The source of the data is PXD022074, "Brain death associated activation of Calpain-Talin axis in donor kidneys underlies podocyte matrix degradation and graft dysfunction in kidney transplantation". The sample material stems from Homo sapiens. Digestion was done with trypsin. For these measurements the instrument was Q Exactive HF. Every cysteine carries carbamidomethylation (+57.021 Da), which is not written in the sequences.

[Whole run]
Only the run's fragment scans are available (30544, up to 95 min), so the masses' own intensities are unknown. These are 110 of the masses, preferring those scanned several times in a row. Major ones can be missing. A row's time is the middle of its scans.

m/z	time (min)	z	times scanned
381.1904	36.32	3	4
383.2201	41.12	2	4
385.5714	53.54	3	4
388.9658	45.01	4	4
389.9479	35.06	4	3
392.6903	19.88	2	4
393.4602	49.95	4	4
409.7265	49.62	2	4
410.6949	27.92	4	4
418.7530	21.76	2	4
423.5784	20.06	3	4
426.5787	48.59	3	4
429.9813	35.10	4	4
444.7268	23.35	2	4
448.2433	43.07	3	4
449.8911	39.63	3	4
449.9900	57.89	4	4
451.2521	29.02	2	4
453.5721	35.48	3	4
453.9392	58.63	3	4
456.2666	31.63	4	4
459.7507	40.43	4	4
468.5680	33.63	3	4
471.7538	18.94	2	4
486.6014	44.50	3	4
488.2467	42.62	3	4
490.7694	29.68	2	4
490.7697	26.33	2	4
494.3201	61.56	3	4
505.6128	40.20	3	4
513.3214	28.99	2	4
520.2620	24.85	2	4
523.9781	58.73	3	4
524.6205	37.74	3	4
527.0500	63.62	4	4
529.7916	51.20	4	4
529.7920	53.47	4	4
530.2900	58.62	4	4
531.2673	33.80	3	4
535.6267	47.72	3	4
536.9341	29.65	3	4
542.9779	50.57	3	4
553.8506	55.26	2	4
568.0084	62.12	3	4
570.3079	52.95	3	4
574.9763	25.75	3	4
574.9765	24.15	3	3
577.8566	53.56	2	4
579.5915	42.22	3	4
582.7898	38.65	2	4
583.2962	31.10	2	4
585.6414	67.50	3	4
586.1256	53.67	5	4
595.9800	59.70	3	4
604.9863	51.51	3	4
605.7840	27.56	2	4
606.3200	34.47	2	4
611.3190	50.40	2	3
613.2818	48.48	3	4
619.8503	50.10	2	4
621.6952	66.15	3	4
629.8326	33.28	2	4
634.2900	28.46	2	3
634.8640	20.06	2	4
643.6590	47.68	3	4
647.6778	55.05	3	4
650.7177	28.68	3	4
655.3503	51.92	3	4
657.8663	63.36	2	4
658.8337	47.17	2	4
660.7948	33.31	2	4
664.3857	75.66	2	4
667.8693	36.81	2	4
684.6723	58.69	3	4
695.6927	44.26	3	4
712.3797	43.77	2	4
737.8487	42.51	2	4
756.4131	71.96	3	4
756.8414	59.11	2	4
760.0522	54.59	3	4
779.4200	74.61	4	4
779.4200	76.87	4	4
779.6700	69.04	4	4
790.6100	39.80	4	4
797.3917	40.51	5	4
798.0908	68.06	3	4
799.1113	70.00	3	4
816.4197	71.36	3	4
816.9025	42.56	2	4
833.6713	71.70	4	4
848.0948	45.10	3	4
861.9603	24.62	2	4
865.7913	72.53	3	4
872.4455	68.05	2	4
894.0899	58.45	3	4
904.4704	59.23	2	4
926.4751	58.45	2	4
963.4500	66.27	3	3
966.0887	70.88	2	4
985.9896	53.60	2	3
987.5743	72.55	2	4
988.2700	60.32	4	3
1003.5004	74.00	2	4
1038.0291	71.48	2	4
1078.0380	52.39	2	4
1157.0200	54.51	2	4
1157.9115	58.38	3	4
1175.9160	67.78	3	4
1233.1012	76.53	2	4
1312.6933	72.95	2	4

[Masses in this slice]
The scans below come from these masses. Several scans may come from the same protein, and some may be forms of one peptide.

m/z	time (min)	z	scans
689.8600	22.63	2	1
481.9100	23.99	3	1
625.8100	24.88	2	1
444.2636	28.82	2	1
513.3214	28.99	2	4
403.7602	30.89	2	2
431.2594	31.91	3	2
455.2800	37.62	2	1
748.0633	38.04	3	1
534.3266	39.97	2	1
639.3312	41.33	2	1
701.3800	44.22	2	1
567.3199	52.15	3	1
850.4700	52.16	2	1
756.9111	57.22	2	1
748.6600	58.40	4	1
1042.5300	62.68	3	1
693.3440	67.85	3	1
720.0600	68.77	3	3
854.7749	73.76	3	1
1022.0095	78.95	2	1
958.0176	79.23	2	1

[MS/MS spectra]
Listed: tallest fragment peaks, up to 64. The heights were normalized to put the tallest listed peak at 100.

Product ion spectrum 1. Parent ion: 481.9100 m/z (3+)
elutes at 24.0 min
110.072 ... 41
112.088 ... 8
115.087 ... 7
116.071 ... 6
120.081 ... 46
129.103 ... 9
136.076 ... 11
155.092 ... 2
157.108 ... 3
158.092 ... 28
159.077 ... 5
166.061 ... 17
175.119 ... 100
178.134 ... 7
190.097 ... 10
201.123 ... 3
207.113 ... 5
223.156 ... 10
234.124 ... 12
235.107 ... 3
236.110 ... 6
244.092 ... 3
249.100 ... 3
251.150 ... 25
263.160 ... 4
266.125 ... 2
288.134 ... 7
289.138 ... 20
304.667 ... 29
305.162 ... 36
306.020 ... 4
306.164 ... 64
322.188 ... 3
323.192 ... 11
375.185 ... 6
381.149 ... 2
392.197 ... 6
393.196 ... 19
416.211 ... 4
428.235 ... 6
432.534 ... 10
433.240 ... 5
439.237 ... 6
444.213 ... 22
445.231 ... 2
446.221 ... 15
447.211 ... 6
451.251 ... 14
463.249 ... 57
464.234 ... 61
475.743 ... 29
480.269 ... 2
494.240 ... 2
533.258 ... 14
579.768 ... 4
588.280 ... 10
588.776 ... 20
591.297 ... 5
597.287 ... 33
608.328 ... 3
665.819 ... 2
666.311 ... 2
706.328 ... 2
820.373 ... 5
Annotation: 175.119 y1 | 608.328 y4 | 304.667 y4 2+ | 475.743 y7 2+ | 533.258 y8 2+ | 597.287 y9 2+ | 665.819 y10 2+ | 444.213 y10 3+ | 251.150 b2 | 494.240 b4 | 157.108 y1-H2O | 158.092 y1-NH3 | 428.235 y3-NH3 | 591.297 y4-NH3 | 706.328 y5-NH3 | 820.373 y6-NH3 | 588.280 y9-H2O 2+ | 588.776 y9-NH3 2+ | 223.156 a2 | 244.092 QD internal | 266.125 HQ internal | 381.149 HQD internal | 110.072 Imm-H | 112.088 Imm-R-NH3 | 136.076 Imm-Y
Best candidate: LHQDINDYNRR
Estimated confidence: 99%
Source protein: E3 ubiquitin-protein ligase RNF170 (RNF170, Q96K19)

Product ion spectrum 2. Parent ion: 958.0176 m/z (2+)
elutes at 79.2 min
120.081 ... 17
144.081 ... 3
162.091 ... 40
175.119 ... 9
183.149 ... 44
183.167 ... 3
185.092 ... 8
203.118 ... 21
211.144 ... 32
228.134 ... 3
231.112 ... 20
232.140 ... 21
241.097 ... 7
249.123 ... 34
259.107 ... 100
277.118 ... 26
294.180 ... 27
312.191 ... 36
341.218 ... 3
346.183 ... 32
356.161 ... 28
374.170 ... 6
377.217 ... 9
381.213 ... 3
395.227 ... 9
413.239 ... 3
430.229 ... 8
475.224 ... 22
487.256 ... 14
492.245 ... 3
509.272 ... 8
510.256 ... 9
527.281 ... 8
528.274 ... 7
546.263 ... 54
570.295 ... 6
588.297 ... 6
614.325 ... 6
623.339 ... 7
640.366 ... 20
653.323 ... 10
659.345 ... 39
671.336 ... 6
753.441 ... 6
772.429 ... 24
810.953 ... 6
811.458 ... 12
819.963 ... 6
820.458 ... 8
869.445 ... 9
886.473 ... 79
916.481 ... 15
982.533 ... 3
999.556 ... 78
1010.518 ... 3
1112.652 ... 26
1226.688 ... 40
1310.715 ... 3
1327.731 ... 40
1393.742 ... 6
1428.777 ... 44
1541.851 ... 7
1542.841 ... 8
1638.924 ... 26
Annotation: 175.119 y1 | 232.140 y2 | 346.183 y3 | 475.224 y4 | 546.263 y5 | 659.345 y6 | 772.429 y7 | 886.473 y8 | 999.556 y9 | 1226.688 y11 | 1327.731 y12 | 1428.777 y13 | 1541.851 y14 | 1638.924 y15 | 819.963 y15 2+ | 277.118 b2 | 374.170 b3 | 487.256 b4 | 588.297 b5 | 916.481 b8 | 869.445 y8-NH3 | 982.533 y9-NH3 | 1310.715 y12-NH3 | 810.953 y15-H2O 2+ | 259.107 b2-H2O | 356.161 b3-H2O | 570.295 b5-H2O | 671.336 b6-H2O | 162.091 a1 | 249.123 a2 | 183.149 PL-CO internal | 185.092 SP internal | 211.144 PL internal | 228.134 NL internal | 294.180 PLT-H2O internal | 312.191 PLT internal | 341.218 NLI internal | 413.239 PLTT internal | 430.229 LTTN internal | 527.281 PLTTN internal | 640.366 PLTTNL internal | 120.081 Imm-F | 811.458 y15-H2O 2+ isotope | 820.458 y15 2+ isotope
Best candidate: (+42.01)-FSPLTTNLINLLAENGR
Estimated confidence: 85%
Source protein: ATP synthase peripheral stalk subunit OSCP, mitochondrial (ATP5PO, P48047)

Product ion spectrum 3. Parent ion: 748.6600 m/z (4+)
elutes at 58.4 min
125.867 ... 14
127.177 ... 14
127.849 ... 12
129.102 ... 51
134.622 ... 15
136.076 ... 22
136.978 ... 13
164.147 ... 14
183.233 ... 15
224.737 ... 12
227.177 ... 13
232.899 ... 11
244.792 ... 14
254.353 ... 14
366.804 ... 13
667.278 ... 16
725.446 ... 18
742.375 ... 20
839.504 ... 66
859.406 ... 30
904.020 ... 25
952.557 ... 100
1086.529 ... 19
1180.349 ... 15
Annotation: 725.446 y13 2+ | 839.504 y15 2+ | 904.020 y16 2+ | 952.557 y17 2+ | 859.406 b8 | 1086.529 b10 | 227.177 LI internal
Best candidate: AIRESGMNLNPEVEGTLIRVPIPQVTR selected as M+2
Estimated confidence: 55%
Could also be: AIRESGMNLN(+0.98)PEVEGTLIRVPIPQVTR selected as M+1 5%
The extra dalton could be deamidation or an isotope peak.
Source protein: Ribosome-recycling factor, mitochondrial (MRRF, Q96E11), if the peptide is right

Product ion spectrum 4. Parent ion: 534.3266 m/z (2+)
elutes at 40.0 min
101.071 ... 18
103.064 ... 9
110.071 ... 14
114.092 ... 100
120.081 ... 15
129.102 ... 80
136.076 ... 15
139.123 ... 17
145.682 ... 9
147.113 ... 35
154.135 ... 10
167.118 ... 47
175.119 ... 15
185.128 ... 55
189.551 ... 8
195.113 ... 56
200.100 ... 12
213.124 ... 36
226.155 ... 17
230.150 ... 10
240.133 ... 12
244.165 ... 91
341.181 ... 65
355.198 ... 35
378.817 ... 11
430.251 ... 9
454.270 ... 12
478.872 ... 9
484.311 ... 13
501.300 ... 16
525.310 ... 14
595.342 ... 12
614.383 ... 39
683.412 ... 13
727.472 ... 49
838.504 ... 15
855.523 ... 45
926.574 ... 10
Annotation: 147.113 y1 | 244.165 y2 | 501.300 y4 | 614.383 y5 | 727.472 y6 | 855.523 y7 | 926.574 y8 | 213.124 b2 | 341.181 b3 | 454.270 b4 | 129.102 y1-H2O | 226.155 y2-H2O | 355.198 y3-H2O | 838.504 y7-NH3 | 195.113 b2-H2O | 114.092 a1 | 185.128 a2 | 484.311 ILKE internal | 101.071 Imm-Q
Best candidate: (+42.01)-VAQILKEPK
Estimated confidence: 85%
Source protein: ATP synthase peripheral stalk subunit OSCP, mitochondrial (ATP5PO, P48047)

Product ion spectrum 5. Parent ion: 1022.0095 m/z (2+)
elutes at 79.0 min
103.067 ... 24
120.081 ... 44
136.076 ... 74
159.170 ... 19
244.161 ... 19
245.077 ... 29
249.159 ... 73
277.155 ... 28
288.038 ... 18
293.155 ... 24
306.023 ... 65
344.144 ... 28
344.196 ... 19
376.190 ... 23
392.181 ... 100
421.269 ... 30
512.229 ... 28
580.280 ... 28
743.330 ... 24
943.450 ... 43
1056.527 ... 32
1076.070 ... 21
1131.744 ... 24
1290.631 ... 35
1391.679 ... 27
Annotation: 580.280 y5 | 743.330 y6 | 943.450 y8 | 1056.527 y9 | 1290.631 y11 | 1391.679 y12 | 277.155 b2 | 392.181 b3 | 249.159 a2 | 120.081 Imm-F | 136.076 Imm-Y
Best candidate: YLDLFTSFISLYNTSMK
Estimated confidence: 99%
Source protein: ER lumen protein-retaining receptor 2 (KDELR2, P33947)

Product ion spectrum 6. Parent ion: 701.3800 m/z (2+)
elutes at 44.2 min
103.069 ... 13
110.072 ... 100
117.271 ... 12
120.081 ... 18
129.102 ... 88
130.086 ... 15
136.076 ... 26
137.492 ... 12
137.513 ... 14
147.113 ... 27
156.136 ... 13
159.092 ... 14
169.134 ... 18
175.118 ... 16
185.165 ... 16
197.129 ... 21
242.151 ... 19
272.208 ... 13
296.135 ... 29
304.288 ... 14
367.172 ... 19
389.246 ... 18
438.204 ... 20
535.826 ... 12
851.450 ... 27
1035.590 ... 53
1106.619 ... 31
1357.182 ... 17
Annotation: 175.118 y1 | 389.246 y3 | 851.450 y7 | 1035.590 y9 | 1106.619 y10 | 296.135 b3 | 367.172 b4 | 438.204 b5 | 110.072 Imm-H | 136.076 Imm-Y
Best candidate: SAHAAIIAYDLTR
Estimated confidence: 99%
Source protein: Ras-related protein Rab-19 (RAB19, A4D1S5)

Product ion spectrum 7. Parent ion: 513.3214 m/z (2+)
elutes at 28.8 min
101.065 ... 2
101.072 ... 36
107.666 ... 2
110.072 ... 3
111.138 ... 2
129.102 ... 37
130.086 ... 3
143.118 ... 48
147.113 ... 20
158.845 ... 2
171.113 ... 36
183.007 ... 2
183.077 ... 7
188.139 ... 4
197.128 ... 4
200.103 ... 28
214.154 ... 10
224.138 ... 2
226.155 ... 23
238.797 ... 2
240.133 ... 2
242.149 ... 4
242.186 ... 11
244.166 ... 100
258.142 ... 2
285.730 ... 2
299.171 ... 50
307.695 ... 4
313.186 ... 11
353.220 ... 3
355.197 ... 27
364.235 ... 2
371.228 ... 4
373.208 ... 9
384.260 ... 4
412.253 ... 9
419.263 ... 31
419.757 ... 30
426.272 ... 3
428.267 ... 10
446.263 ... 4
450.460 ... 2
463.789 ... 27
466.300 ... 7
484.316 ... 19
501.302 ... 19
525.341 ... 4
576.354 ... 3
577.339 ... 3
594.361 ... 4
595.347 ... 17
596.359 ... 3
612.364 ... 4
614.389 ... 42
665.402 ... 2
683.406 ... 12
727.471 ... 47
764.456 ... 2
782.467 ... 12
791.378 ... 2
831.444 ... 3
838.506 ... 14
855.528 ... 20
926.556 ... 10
Compared with scan 4, this peptide measures about 42.01 Da lighter. Shared peaks include scan 4's y1, y2, y4, y5, y6, y7 and y8. Moved by the same mass: scan 4's b2 to 171.113, b3 to 299.171, b4 to 412.253.
Annotation: 147.113 y1 | 244.166 y2 | 373.208 y3 | 501.302 y4 | 614.389 y5 | 307.695 y5 2+ | 727.471 y6 | 364.235 y6 2+ | 855.528 y7 | 428.267 y7 2+ | 926.556 y8 | 463.789 y8 2+ | 171.113 b2 | 299.171 b3 | 412.253 b4 | 525.341 b5 | 782.467 b7 | 129.102 y1-H2O | 130.086 y1-NH3 | 226.155 y2-H2O | 355.197 y3-H2O | 242.149 y4-H2O 2+ | 838.506 y7-NH3 | 419.263 y7-H2O 2+ | 419.757 y7-NH3 2+ | 764.456 b7-H2O | 143.118 a2 | 384.260 a4 | 200.103 AQ internal | 240.133 KE-H2O internal | 242.186 LK internal | 258.142 KE internal | 313.186 AQI internal | 353.220 LKE-H2O internal | 371.228 LKE internal | 426.272 AQIL internal | 484.316 ILKE internal | 101.072 Imm-Q
Best candidate: VAQILKEPK
Estimated confidence: 99%
Source protein: ATP synthase peripheral stalk subunit OSCP, mitochondrial (ATP5PO, P48047)

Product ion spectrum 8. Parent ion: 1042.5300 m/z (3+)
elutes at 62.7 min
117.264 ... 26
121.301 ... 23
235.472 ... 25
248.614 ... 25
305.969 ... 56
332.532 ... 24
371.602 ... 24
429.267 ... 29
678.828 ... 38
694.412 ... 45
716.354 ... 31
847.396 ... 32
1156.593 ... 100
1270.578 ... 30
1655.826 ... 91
Annotation: 716.354 y7 | 847.396 y8 | 1156.593 y11 | 1655.826 y16 | 678.828 b13 2+
Best candidate: NSLHLYGESALNGLPLDSSPVLMAQGPSEK selected as M+1
Estimated confidence: 60%
Source protein: Ras-related protein Rab-19 (RAB19, A4D1S5), if the peptide is right

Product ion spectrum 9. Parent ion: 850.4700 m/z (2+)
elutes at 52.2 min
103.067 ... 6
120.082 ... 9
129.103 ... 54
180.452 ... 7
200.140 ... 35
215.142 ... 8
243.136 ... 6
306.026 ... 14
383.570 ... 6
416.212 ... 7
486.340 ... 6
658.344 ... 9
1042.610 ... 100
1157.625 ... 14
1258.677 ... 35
Annotation: 1042.610 y10 | 1157.625 y11 | 1258.677 y12 | 243.136 b2 | 658.344 b6 | 215.142 a2 | 200.140 AK internal | 416.212 AKTD internal
Best candidate: LEAKTDPSILGGMIVR
Estimated confidence: 90%
Source protein: ATP synthase peripheral stalk subunit OSCP, mitochondrial (ATP5PO, P48047)

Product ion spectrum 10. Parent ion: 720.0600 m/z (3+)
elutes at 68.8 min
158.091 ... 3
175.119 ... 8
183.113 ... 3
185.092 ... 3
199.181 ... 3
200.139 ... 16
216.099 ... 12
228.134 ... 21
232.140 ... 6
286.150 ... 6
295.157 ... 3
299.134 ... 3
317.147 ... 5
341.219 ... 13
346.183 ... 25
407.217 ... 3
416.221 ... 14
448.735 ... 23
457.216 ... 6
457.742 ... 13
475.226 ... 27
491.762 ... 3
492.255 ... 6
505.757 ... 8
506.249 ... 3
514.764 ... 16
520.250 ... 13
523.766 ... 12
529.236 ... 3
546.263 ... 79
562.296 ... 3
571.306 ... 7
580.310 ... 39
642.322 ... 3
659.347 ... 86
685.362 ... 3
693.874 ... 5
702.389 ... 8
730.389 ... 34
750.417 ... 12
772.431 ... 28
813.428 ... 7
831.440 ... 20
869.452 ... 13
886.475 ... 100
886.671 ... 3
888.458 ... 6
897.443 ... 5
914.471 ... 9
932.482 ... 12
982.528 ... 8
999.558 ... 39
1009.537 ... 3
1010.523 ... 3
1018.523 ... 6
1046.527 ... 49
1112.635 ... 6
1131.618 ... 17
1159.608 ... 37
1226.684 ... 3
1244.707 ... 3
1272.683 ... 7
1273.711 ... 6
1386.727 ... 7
Against scan 2, this peptide measures about 243.14 Da heavier. Recurring here: that scan's y3, y4, y5, y6, y7, y8, y9 and y11. Moved by the same mass: scan 2's b2 to 520.250 (b4 here), b4 to 730.389 (b6 here), b5 to 831.440 (b7 here), b8 to 1159.608 (b10 here).
Annotation: 175.119 y1 | 232.140 y2 | 346.183 y3 | 475.226 y4 | 546.263 y5 | 659.347 y6 | 772.431 y7 | 886.475 y8 | 999.558 y9 | 1112.635 y10 | 1226.684 y11 | 286.150 b2 | 520.250 b4 | 730.389 b6 | 831.440 b7 | 416.221 b7 2+ | 932.482 b8 | 1046.527 b9 | 523.766 b9 2+ | 1159.608 b10 | 580.310 b10 2+ | 1272.683 b11 | 1386.727 b12 | 693.874 b12 2+ | 750.417 b13 2+ | 158.091 y1-NH3 | 457.216 y4-H2O | 529.236 y5-NH3 | 642.322 y6-NH3 | 869.452 y8-NH3 | 982.528 y9-NH3 | 813.428 b7-H2O | 407.217 b7-H2O 2+ | 914.471 b8-H2O | 457.742 b8-H2O 2+ | 514.764 b9-H2O 2+ | 571.306 b10-H2O 2+ | 685.362 b12-NH3 2+ | 492.255 a4 | 702.389 a6 | 1131.618 a10 | 1244.707 a11 | 185.092 SP internal | 200.139 NL-CO internal | 216.099 TN internal | 228.134 NL internal | 299.134 TTN-H2O internal | 317.147 TTN internal | 341.219 NLI internal
Best candidate: ERFSPLTTNLINLLAENGR
Estimated confidence: 98%
Source protein: ATP synthase peripheral stalk subunit OSCP, mitochondrial (ATP5PO, P48047)

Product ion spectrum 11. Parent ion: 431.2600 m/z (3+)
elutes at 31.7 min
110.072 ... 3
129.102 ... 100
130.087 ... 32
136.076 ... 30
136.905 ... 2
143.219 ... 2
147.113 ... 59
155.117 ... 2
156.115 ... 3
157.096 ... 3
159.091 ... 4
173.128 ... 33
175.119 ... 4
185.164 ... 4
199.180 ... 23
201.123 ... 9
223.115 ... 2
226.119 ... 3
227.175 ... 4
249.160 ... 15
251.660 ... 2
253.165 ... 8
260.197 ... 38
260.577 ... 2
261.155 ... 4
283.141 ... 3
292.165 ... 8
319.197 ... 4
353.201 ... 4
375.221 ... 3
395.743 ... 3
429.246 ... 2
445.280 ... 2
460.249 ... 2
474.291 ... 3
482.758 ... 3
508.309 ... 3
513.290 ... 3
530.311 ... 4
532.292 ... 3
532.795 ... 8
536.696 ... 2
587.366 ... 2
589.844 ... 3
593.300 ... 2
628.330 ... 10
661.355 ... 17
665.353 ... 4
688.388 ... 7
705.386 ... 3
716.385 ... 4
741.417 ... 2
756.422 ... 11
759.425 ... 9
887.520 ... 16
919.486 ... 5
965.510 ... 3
Annotation: 147.113 y1 | 260.197 y2 | 375.221 y3 | 474.291 y4 | 587.366 y5 | 759.425 y7 | 887.520 y8 | 508.309 y9 2+ | 589.844 y10 2+ | 705.386 b6 | 353.201 b6 2+ | 129.102 y1-H2O | 130.087 y1-NH3 | 741.417 y7-H2O | 249.160 a2 | 292.165 YK internal | 429.246 KKGD internal | 136.076 Imm-Y
Best candidate: IYKKGDIVDIK
Estimated confidence: 99%
Source protein: Large ribosomal subunit protein eL21 (RPL21, P46778)

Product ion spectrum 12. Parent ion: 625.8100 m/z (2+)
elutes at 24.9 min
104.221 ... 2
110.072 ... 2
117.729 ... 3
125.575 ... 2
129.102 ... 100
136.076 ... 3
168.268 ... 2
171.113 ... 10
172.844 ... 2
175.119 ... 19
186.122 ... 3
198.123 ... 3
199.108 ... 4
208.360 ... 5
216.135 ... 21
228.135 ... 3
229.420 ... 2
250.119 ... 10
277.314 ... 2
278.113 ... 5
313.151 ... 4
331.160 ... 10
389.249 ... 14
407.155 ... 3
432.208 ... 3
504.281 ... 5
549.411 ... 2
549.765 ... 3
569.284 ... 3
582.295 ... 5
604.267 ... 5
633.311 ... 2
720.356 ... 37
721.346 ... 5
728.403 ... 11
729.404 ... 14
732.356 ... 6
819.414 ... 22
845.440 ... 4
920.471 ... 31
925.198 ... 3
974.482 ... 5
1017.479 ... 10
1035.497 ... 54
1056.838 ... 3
Annotation: 175.119 y1 | 389.249 y3 | 504.281 y4 | 633.311 y5 | 720.356 y6 | 819.414 y7 | 920.471 y8 | 1035.497 y9 | 582.295 y10 2+ | 216.135 b2 | 331.160 b3 | 432.208 b4 | 1017.479 y9-H2O | 198.123 b2-H2O | 199.108 b2-NH3 | 313.151 b3-H2O
Best candidate: SKDTVSEDTIR
Estimated confidence: 90%
Source protein: Ribosome-recycling factor, mitochondrial (MRRF, Q96E11)

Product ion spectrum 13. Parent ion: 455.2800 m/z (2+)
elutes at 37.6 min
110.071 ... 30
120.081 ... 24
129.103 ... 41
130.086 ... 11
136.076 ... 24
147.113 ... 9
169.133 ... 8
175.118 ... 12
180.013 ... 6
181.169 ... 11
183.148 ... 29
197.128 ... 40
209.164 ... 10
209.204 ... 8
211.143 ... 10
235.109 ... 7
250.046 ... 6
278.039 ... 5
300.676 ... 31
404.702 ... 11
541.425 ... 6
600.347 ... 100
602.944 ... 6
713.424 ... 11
Annotation: 175.118 y1 | 600.347 y5 | 300.676 y5 2+ | 713.424 y6 | 197.128 b2 | 169.133 a2 | 183.148 PI-CO internal | 211.143 PI internal
Best candidate: VPIPQVTR
Estimated confidence: 90%
Source protein: Ribosome-recycling factor, mitochondrial (MRRF, Q96E11)

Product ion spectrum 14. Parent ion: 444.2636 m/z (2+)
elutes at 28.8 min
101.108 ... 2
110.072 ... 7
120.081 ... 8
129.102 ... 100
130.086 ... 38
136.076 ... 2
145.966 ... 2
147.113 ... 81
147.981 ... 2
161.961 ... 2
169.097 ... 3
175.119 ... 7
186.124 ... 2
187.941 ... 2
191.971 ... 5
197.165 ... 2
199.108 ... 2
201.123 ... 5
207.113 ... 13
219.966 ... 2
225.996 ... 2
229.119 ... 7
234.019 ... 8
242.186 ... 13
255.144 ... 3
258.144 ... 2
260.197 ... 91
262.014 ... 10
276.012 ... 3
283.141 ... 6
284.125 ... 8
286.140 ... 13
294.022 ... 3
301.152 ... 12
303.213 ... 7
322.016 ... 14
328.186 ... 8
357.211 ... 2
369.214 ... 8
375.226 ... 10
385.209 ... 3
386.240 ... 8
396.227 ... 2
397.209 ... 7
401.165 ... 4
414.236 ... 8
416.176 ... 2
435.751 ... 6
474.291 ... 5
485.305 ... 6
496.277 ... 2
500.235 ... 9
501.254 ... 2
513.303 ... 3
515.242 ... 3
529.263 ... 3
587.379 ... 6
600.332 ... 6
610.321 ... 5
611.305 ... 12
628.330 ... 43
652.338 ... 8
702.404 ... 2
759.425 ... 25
Against scan 11, the neutral mass is about 404.25 Da lighter. The peaks in common include that scan's y1, y2, y3, y4, y5 and y7.
Annotation: 147.113 y1 | 260.197 y2 | 375.226 y3 | 474.291 y4 | 587.379 y5 | 702.404 y6 | 759.425 y7 | 186.124 b2 | 301.152 b3 | 414.236 b4 | 513.303 b5 | 628.330 b6 | 129.102 y1-H2O | 130.086 y1-NH3 | 242.186 y2-H2O | 357.211 y3-H2O | 169.097 b2-NH3 | 283.141 b3-H2O | 284.125 b3-NH3 | 396.227 b4-H2O | 397.209 b4-NH3 | 199.108 b4-NH3 2+ | 496.277 b5-NH3 | 610.321 b6-H2O | 611.305 b6-NH3 | 101.108 a1 | 386.240 a4 | 485.305 a5 | 600.332 a6 | 435.751 p-NH3 2+ | 201.123 DI-CO internal | 229.119 DI internal | 286.140 GDI internal | 328.186 DIV internal | 385.209 GDIV internal
Best candidate: KGDIVDIK
Estimated confidence: 99%
Source protein: Large ribosomal subunit protein eL21 (RPL21, P46778)

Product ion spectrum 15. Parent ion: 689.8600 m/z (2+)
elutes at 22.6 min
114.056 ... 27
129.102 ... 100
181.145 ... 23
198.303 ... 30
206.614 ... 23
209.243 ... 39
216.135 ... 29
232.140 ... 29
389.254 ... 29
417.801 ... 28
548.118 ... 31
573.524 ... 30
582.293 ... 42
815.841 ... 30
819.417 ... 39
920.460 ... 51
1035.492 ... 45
Compared with scan 12, this peptide measures about 128.10 Da heavier. Recurring here: that scan's y3, y7, y8, y9 and y10 2+.
Annotation: 389.254 y3 | 819.417 y7 | 920.460 y8 | 1035.492 y9 | 582.293 y10 2+ | 216.135 b2
Best candidate: KSKDTVSEDTIR
Estimated confidence: 90%
Source protein: Ribosome-recycling factor, mitochondrial (MRRF, Q96E11)

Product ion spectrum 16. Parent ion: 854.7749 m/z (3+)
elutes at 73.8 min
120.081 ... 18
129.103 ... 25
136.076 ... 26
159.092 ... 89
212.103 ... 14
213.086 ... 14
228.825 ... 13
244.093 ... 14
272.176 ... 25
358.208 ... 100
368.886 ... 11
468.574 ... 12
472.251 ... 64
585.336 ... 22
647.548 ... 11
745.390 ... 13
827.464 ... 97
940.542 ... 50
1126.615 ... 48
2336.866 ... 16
Annotation: 358.208 y3 | 472.251 y4 | 585.336 y5 | 827.464 y7 | 940.542 y8 | 1126.615 y9 | 129.103 y1-H2O | 212.103 NP internal | 213.086 DP internal | 244.093 QD internal | 120.081 Imm-F | 136.076 Imm-Y | 159.092 Imm-W
Best candidate: MKGLAFIQDPDGYWIEILNPNK
Estimated confidence: 90%
Source protein: Lactoylglutathione lyase (GLO1, Q04760)

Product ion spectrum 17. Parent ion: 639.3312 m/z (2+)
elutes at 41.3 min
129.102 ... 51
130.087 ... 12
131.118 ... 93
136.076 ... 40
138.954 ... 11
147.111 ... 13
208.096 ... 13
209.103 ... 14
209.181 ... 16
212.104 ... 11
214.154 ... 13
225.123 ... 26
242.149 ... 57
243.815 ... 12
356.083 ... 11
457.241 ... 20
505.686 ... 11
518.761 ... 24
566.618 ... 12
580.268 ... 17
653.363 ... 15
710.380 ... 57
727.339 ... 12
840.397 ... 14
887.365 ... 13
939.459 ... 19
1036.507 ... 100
Annotation: 147.111 y1 | 457.241 y3 | 653.363 y5 | 710.380 y6 | 939.459 y8 | 1036.507 y9 | 518.761 y9 2+ | 242.149 b2 | 129.102 y1-H2O | 130.087 y1-NH3 | 225.123 b2-NH3 | 214.154 a2 | 212.104 PN internal | 580.268 PNDGPV internal | 136.076 Imm-Y
Best candidate: IQPNDGPVFYK
Estimated confidence: 99%
Source protein: CB1 cannabinoid receptor-interacting protein 1 (CNRIP1, Q96F85)

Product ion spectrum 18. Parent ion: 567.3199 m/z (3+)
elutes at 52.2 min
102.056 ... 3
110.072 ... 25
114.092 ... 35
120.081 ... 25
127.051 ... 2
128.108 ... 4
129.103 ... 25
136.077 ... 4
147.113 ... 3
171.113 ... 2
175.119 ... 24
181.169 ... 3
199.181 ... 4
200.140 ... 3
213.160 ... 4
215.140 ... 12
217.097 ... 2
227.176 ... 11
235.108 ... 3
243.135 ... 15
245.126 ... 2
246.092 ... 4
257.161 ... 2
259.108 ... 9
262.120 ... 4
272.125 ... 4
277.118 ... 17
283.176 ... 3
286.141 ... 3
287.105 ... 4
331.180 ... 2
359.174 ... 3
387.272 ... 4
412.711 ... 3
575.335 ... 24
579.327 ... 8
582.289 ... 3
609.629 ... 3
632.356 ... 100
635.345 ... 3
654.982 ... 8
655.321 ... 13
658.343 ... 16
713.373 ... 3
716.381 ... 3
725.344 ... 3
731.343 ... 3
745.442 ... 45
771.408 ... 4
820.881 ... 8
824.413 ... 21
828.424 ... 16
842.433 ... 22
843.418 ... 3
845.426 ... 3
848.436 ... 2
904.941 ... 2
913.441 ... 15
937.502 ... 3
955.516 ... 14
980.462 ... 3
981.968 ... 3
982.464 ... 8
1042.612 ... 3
The same neutral mass as scan 9, in a different charge state and at about the same time. Shared peaks include that scan's b2, b6 and y10.
Annotation: 175.119 y1 | 387.272 y3 | 575.335 y5 | 632.356 y6 | 745.442 y7 | 1042.612 y10 | 579.327 y11 2+ | 243.135 b2 | 658.343 b6 | 842.433 b8 | 955.516 b9 | 257.161 y2-NH3 | 824.413 b8-H2O | 412.711 b8-H2O 2+ | 937.502 b9-H2O | 215.140 a2 | 171.113 LG internal | 199.181 IL-CO internal | 200.140 AK internal | 213.160 IV internal | 227.176 IL internal | 246.092 GGM internal | 359.174 LGGM internal | 102.056 Imm-E
Best candidate: LEAKTDPSILGGMIVR
Estimated confidence: 99%
Source protein: ATP synthase peripheral stalk subunit OSCP, mitochondrial (ATP5PO, P48047)

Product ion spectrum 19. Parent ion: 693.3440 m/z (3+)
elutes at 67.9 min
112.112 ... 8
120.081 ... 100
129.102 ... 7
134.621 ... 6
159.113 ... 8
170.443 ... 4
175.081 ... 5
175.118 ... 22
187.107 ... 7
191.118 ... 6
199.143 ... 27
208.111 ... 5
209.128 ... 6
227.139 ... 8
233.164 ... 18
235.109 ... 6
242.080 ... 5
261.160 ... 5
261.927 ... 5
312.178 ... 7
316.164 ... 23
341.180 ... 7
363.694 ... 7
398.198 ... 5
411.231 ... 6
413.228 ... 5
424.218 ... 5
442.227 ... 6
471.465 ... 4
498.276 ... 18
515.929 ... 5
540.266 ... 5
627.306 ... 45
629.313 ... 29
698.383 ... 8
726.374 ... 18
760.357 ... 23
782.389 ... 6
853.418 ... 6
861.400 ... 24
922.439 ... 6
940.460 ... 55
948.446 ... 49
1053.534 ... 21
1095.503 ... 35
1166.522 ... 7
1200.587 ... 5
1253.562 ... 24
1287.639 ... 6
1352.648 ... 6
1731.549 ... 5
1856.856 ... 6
Annotation: 175.118 y1 | 312.178 y2 | 498.276 y4 | 629.313 y5 | 760.357 y6 | 861.400 y7 | 948.446 y8 | 1095.503 y9 | 1166.522 y10 | 1253.562 y11 | 1352.648 y12 | 227.139 b2 | 341.180 b3 | 442.227 b4 | 627.306 b6 | 726.374 b7 | 209.128 b2-H2O | 424.218 b4-H2O | 1200.587 b12-NH3 | 112.112 a1 | 199.143 a2 | 698.383 a7 | 159.113 VS-CO internal | 187.107 VS internal | 235.109 FS internal | 120.081 Imm-F
Best candidate: (+26.02)-LSNTQGVVSAFSTMMSVHR
Estimated confidence: 90%
Source protein: ATP synthase peripheral stalk subunit OSCP, mitochondrial (ATP5PO, P48047)

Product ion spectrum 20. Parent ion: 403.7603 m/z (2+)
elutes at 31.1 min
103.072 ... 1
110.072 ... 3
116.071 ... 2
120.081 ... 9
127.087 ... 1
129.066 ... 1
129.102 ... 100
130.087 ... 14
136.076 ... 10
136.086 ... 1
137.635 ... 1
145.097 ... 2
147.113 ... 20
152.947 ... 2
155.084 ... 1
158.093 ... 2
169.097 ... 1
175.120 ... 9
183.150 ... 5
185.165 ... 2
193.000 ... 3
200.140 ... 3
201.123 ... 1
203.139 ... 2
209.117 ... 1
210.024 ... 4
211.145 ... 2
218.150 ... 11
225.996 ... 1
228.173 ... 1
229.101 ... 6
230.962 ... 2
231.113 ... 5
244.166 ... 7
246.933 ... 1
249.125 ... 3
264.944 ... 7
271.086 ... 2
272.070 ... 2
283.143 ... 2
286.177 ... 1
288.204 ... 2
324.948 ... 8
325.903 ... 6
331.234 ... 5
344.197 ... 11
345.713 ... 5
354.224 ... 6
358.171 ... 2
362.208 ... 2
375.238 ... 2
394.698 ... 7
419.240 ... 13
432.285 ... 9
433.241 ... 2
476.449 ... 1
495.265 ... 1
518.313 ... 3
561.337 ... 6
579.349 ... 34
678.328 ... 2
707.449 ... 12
Annotation: 147.113 y1 | 218.150 y2 | 331.234 y3 | 432.285 y4 | 579.349 y5 | 707.449 y6 | 354.224 y6 2+ | 228.173 b2 | 375.238 b3 | 129.102 y1-H2O | 130.087 y1-NH3 | 200.140 y2-H2O | 201.123 y2-NH3 | 561.337 y5-H2O | 345.713 y6-NH3 2+ | 211.145 b2-NH3 | 286.177 TLA internal | 344.197 FTL-H2O internal | 362.208 FTL internal | 120.081 Imm-F
Best candidate: VKFTLAK
Estimated confidence: 99%
Source protein: Small ribosomal subunit protein uS4 (RPS9, P46781)

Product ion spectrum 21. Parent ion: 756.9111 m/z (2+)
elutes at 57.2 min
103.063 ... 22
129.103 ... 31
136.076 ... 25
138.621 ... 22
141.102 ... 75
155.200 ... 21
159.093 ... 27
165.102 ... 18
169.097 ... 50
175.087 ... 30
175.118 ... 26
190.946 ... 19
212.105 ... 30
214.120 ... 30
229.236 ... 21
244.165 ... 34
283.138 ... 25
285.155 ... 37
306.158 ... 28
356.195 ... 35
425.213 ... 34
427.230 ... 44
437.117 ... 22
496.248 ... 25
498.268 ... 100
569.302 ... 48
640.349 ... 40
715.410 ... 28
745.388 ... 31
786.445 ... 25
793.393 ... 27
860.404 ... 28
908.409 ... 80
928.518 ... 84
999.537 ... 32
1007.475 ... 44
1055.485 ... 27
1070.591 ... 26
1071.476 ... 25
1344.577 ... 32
Annotation: no assignments
Best candidate: none found

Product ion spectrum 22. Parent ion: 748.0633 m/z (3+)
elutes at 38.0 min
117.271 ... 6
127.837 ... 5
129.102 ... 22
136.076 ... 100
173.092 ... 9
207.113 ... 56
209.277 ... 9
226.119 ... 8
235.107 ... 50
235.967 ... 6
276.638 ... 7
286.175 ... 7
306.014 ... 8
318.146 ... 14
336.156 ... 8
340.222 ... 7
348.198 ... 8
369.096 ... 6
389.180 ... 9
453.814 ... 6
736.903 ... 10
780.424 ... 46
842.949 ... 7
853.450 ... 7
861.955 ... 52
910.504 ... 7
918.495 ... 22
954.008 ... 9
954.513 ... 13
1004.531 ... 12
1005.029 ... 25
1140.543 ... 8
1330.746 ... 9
Annotation: 1330.746 y11 | 736.903 y13 2+ | 780.424 y14 2+ | 861.955 y15 2+ | 918.495 y16 2+ | 954.008 y17 2+ | 1004.531 y18 2+ | 235.107 b2 | 336.156 b3 | 129.102 y1-H2O | 853.450 y15-NH3 2+ | 318.146 b3-H2O | 389.180 b4-H2O | 207.113 a2 | 173.092 AT internal | 286.175 TAL internal | 136.076 Imm-Y | 954.513 y17 2+ isotope | 1005.029 y18 2+ isotope
Best candidate: YATALYSAASKQNKLEQVEK
Estimated confidence: 90%
Source protein: ATP synthase peripheral stalk subunit OSCP, mitochondrial (ATP5PO, P48047)

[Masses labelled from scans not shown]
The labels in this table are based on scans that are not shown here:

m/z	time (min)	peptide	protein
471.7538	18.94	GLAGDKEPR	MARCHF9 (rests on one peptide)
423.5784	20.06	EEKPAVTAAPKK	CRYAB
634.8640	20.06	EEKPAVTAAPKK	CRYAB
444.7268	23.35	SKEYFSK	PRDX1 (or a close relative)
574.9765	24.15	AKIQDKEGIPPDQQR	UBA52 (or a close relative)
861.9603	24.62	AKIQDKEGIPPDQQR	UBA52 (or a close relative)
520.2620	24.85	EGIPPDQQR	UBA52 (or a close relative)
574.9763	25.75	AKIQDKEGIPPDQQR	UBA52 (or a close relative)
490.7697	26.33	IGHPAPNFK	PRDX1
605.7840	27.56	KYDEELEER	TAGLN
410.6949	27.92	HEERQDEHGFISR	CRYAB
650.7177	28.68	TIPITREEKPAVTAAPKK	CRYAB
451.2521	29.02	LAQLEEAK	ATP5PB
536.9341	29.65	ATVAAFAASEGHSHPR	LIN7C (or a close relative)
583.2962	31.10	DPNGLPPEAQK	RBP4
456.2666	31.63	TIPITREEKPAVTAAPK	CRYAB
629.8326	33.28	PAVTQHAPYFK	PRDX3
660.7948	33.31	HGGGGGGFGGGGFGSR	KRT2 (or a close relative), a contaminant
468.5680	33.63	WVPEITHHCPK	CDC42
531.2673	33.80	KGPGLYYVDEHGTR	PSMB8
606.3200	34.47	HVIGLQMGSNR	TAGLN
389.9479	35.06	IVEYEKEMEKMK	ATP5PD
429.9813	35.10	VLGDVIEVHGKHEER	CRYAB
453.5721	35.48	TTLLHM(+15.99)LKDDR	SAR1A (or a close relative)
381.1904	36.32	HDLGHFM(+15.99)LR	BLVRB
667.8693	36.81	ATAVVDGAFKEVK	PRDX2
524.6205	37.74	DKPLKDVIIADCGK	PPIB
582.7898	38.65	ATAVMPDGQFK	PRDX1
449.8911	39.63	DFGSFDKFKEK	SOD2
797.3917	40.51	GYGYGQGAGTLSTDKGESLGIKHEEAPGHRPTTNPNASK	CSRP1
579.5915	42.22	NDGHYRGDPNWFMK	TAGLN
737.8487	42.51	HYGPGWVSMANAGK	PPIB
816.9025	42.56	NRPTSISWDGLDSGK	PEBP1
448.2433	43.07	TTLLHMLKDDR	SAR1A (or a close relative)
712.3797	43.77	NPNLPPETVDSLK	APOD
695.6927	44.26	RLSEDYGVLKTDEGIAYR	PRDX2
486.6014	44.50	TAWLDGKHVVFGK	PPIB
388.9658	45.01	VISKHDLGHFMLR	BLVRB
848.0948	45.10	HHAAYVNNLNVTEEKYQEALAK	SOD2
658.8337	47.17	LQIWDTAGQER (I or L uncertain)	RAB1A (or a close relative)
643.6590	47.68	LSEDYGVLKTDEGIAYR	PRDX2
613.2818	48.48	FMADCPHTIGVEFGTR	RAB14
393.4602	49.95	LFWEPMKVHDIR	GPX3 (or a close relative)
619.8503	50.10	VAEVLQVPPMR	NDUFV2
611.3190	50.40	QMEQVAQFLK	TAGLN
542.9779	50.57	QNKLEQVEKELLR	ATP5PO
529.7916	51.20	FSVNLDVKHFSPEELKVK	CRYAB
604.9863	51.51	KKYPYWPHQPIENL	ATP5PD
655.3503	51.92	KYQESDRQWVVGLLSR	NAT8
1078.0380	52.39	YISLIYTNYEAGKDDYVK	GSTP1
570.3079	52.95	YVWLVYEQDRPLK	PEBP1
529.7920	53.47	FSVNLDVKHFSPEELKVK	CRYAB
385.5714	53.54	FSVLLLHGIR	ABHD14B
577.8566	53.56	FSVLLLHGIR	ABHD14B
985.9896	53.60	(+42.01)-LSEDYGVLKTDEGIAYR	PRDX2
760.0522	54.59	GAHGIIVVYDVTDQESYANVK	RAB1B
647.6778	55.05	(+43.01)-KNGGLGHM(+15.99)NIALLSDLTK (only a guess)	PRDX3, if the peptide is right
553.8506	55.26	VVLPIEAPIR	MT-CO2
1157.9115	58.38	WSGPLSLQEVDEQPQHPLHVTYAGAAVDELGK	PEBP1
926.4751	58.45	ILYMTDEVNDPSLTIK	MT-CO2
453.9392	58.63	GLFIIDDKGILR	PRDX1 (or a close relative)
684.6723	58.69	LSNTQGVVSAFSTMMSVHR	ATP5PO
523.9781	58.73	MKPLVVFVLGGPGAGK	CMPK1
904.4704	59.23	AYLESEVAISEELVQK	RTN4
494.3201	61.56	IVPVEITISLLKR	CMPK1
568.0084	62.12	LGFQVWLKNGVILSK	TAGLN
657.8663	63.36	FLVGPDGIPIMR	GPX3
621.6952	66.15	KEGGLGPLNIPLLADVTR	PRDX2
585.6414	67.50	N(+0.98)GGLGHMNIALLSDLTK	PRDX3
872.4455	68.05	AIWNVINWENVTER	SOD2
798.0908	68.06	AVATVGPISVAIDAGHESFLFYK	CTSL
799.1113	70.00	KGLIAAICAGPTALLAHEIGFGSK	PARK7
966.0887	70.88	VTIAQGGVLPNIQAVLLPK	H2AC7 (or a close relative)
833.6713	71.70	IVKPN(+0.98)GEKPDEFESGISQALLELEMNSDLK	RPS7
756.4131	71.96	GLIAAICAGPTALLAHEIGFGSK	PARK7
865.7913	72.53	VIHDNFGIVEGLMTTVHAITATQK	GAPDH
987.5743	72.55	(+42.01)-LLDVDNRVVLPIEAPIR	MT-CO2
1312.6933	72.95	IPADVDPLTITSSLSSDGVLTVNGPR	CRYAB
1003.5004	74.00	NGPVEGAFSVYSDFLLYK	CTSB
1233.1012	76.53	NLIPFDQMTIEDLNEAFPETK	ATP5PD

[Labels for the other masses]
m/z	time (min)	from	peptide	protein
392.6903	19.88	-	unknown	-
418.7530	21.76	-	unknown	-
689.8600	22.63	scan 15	KSKDTVSEDTIR	MRRF
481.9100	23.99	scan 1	LHQDINDYNRR	RNF170
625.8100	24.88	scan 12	SKDTVSEDTIR	MRRF
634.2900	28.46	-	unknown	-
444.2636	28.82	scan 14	KGDIVDIK	RPL21
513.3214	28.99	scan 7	VAQILKEPK	ATP5PO
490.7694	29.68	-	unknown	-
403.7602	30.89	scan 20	VKFTLAK	RPS9
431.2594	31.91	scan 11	IYKKGDIVDIK	RPL21
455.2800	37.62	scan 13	VPIPQVTR	MRRF
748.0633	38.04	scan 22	YATALYSAASKQNKLEQVEK	ATP5PO
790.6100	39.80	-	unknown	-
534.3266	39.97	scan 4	(+42.01)-VAQILKEPK	ATP5PO
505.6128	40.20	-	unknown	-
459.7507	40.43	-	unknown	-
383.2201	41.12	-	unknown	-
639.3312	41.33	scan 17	IQPNDGPVFYK	CNRIP1
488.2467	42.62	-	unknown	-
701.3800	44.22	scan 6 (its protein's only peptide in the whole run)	SAHAAIIAYDLTR	RAB19 (rests on one peptide)
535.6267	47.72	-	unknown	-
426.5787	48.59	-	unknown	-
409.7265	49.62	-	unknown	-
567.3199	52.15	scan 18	LEAKTDPSILGGMIVR	ATP5PO
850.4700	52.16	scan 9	LEAKTDPSILGGMIVR	ATP5PO
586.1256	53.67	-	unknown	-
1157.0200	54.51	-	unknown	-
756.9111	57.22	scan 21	unknown	-
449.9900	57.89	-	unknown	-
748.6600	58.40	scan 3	AIRESGMNLNPEVEGTLIRVPIPQVTR selected as M+2 (uncertain)	MRRF, if the peptide is right
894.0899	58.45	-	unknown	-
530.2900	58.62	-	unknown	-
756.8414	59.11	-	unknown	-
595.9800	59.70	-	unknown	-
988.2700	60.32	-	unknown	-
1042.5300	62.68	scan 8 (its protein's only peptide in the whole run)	NSLHLYGESALNGLPLDSSPVLMAQGPSEK selected as M+1 (uncertain)	RAB19, if the peptide is right (rests on one peptide)
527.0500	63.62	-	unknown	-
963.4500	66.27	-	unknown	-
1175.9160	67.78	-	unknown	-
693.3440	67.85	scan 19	(+26.02)-LSNTQGVVSAFSTMMSVHR	ATP5PO
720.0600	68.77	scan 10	ERFSPLTTNLINLLAENGR	ATP5PO
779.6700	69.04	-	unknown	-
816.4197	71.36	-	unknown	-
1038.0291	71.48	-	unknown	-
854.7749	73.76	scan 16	MKGLAFIQDPDGYWIEILNPNK	GLO1
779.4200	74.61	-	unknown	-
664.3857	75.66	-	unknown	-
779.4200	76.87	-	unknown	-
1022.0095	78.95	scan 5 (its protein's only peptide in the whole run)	YLDLFTSFISLYNTSMK	KDELR2 (rests on one peptide)
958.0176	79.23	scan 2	(+42.01)-FSPLTTNLINLLAENGR	ATP5PO

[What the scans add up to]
- Scans 2, 4, 7, 9, 10, 18, 19 and 22: 6 peptides of ATP synthase peripheral stalk subunit OSCP, mitochondrial (ATP5PO, P48047). These scans cover residues 41-60, 65-73, 99-136 and 173-188 of its 213 residues.
- Scans 11 and 14: 2 peptides of Large ribosomal subunit protein eL21 (RPL21, P46778). These scans cover residues 33-43 of its 160 residues.
- Scans 12, 13 and 15: 3 peptides of Ribosome-recycling factor, mitochondrial (MRRF, Q96E11). These scans cover residues 180-187 and 221-232 of its 262 residues. Scan 3 may belong here too.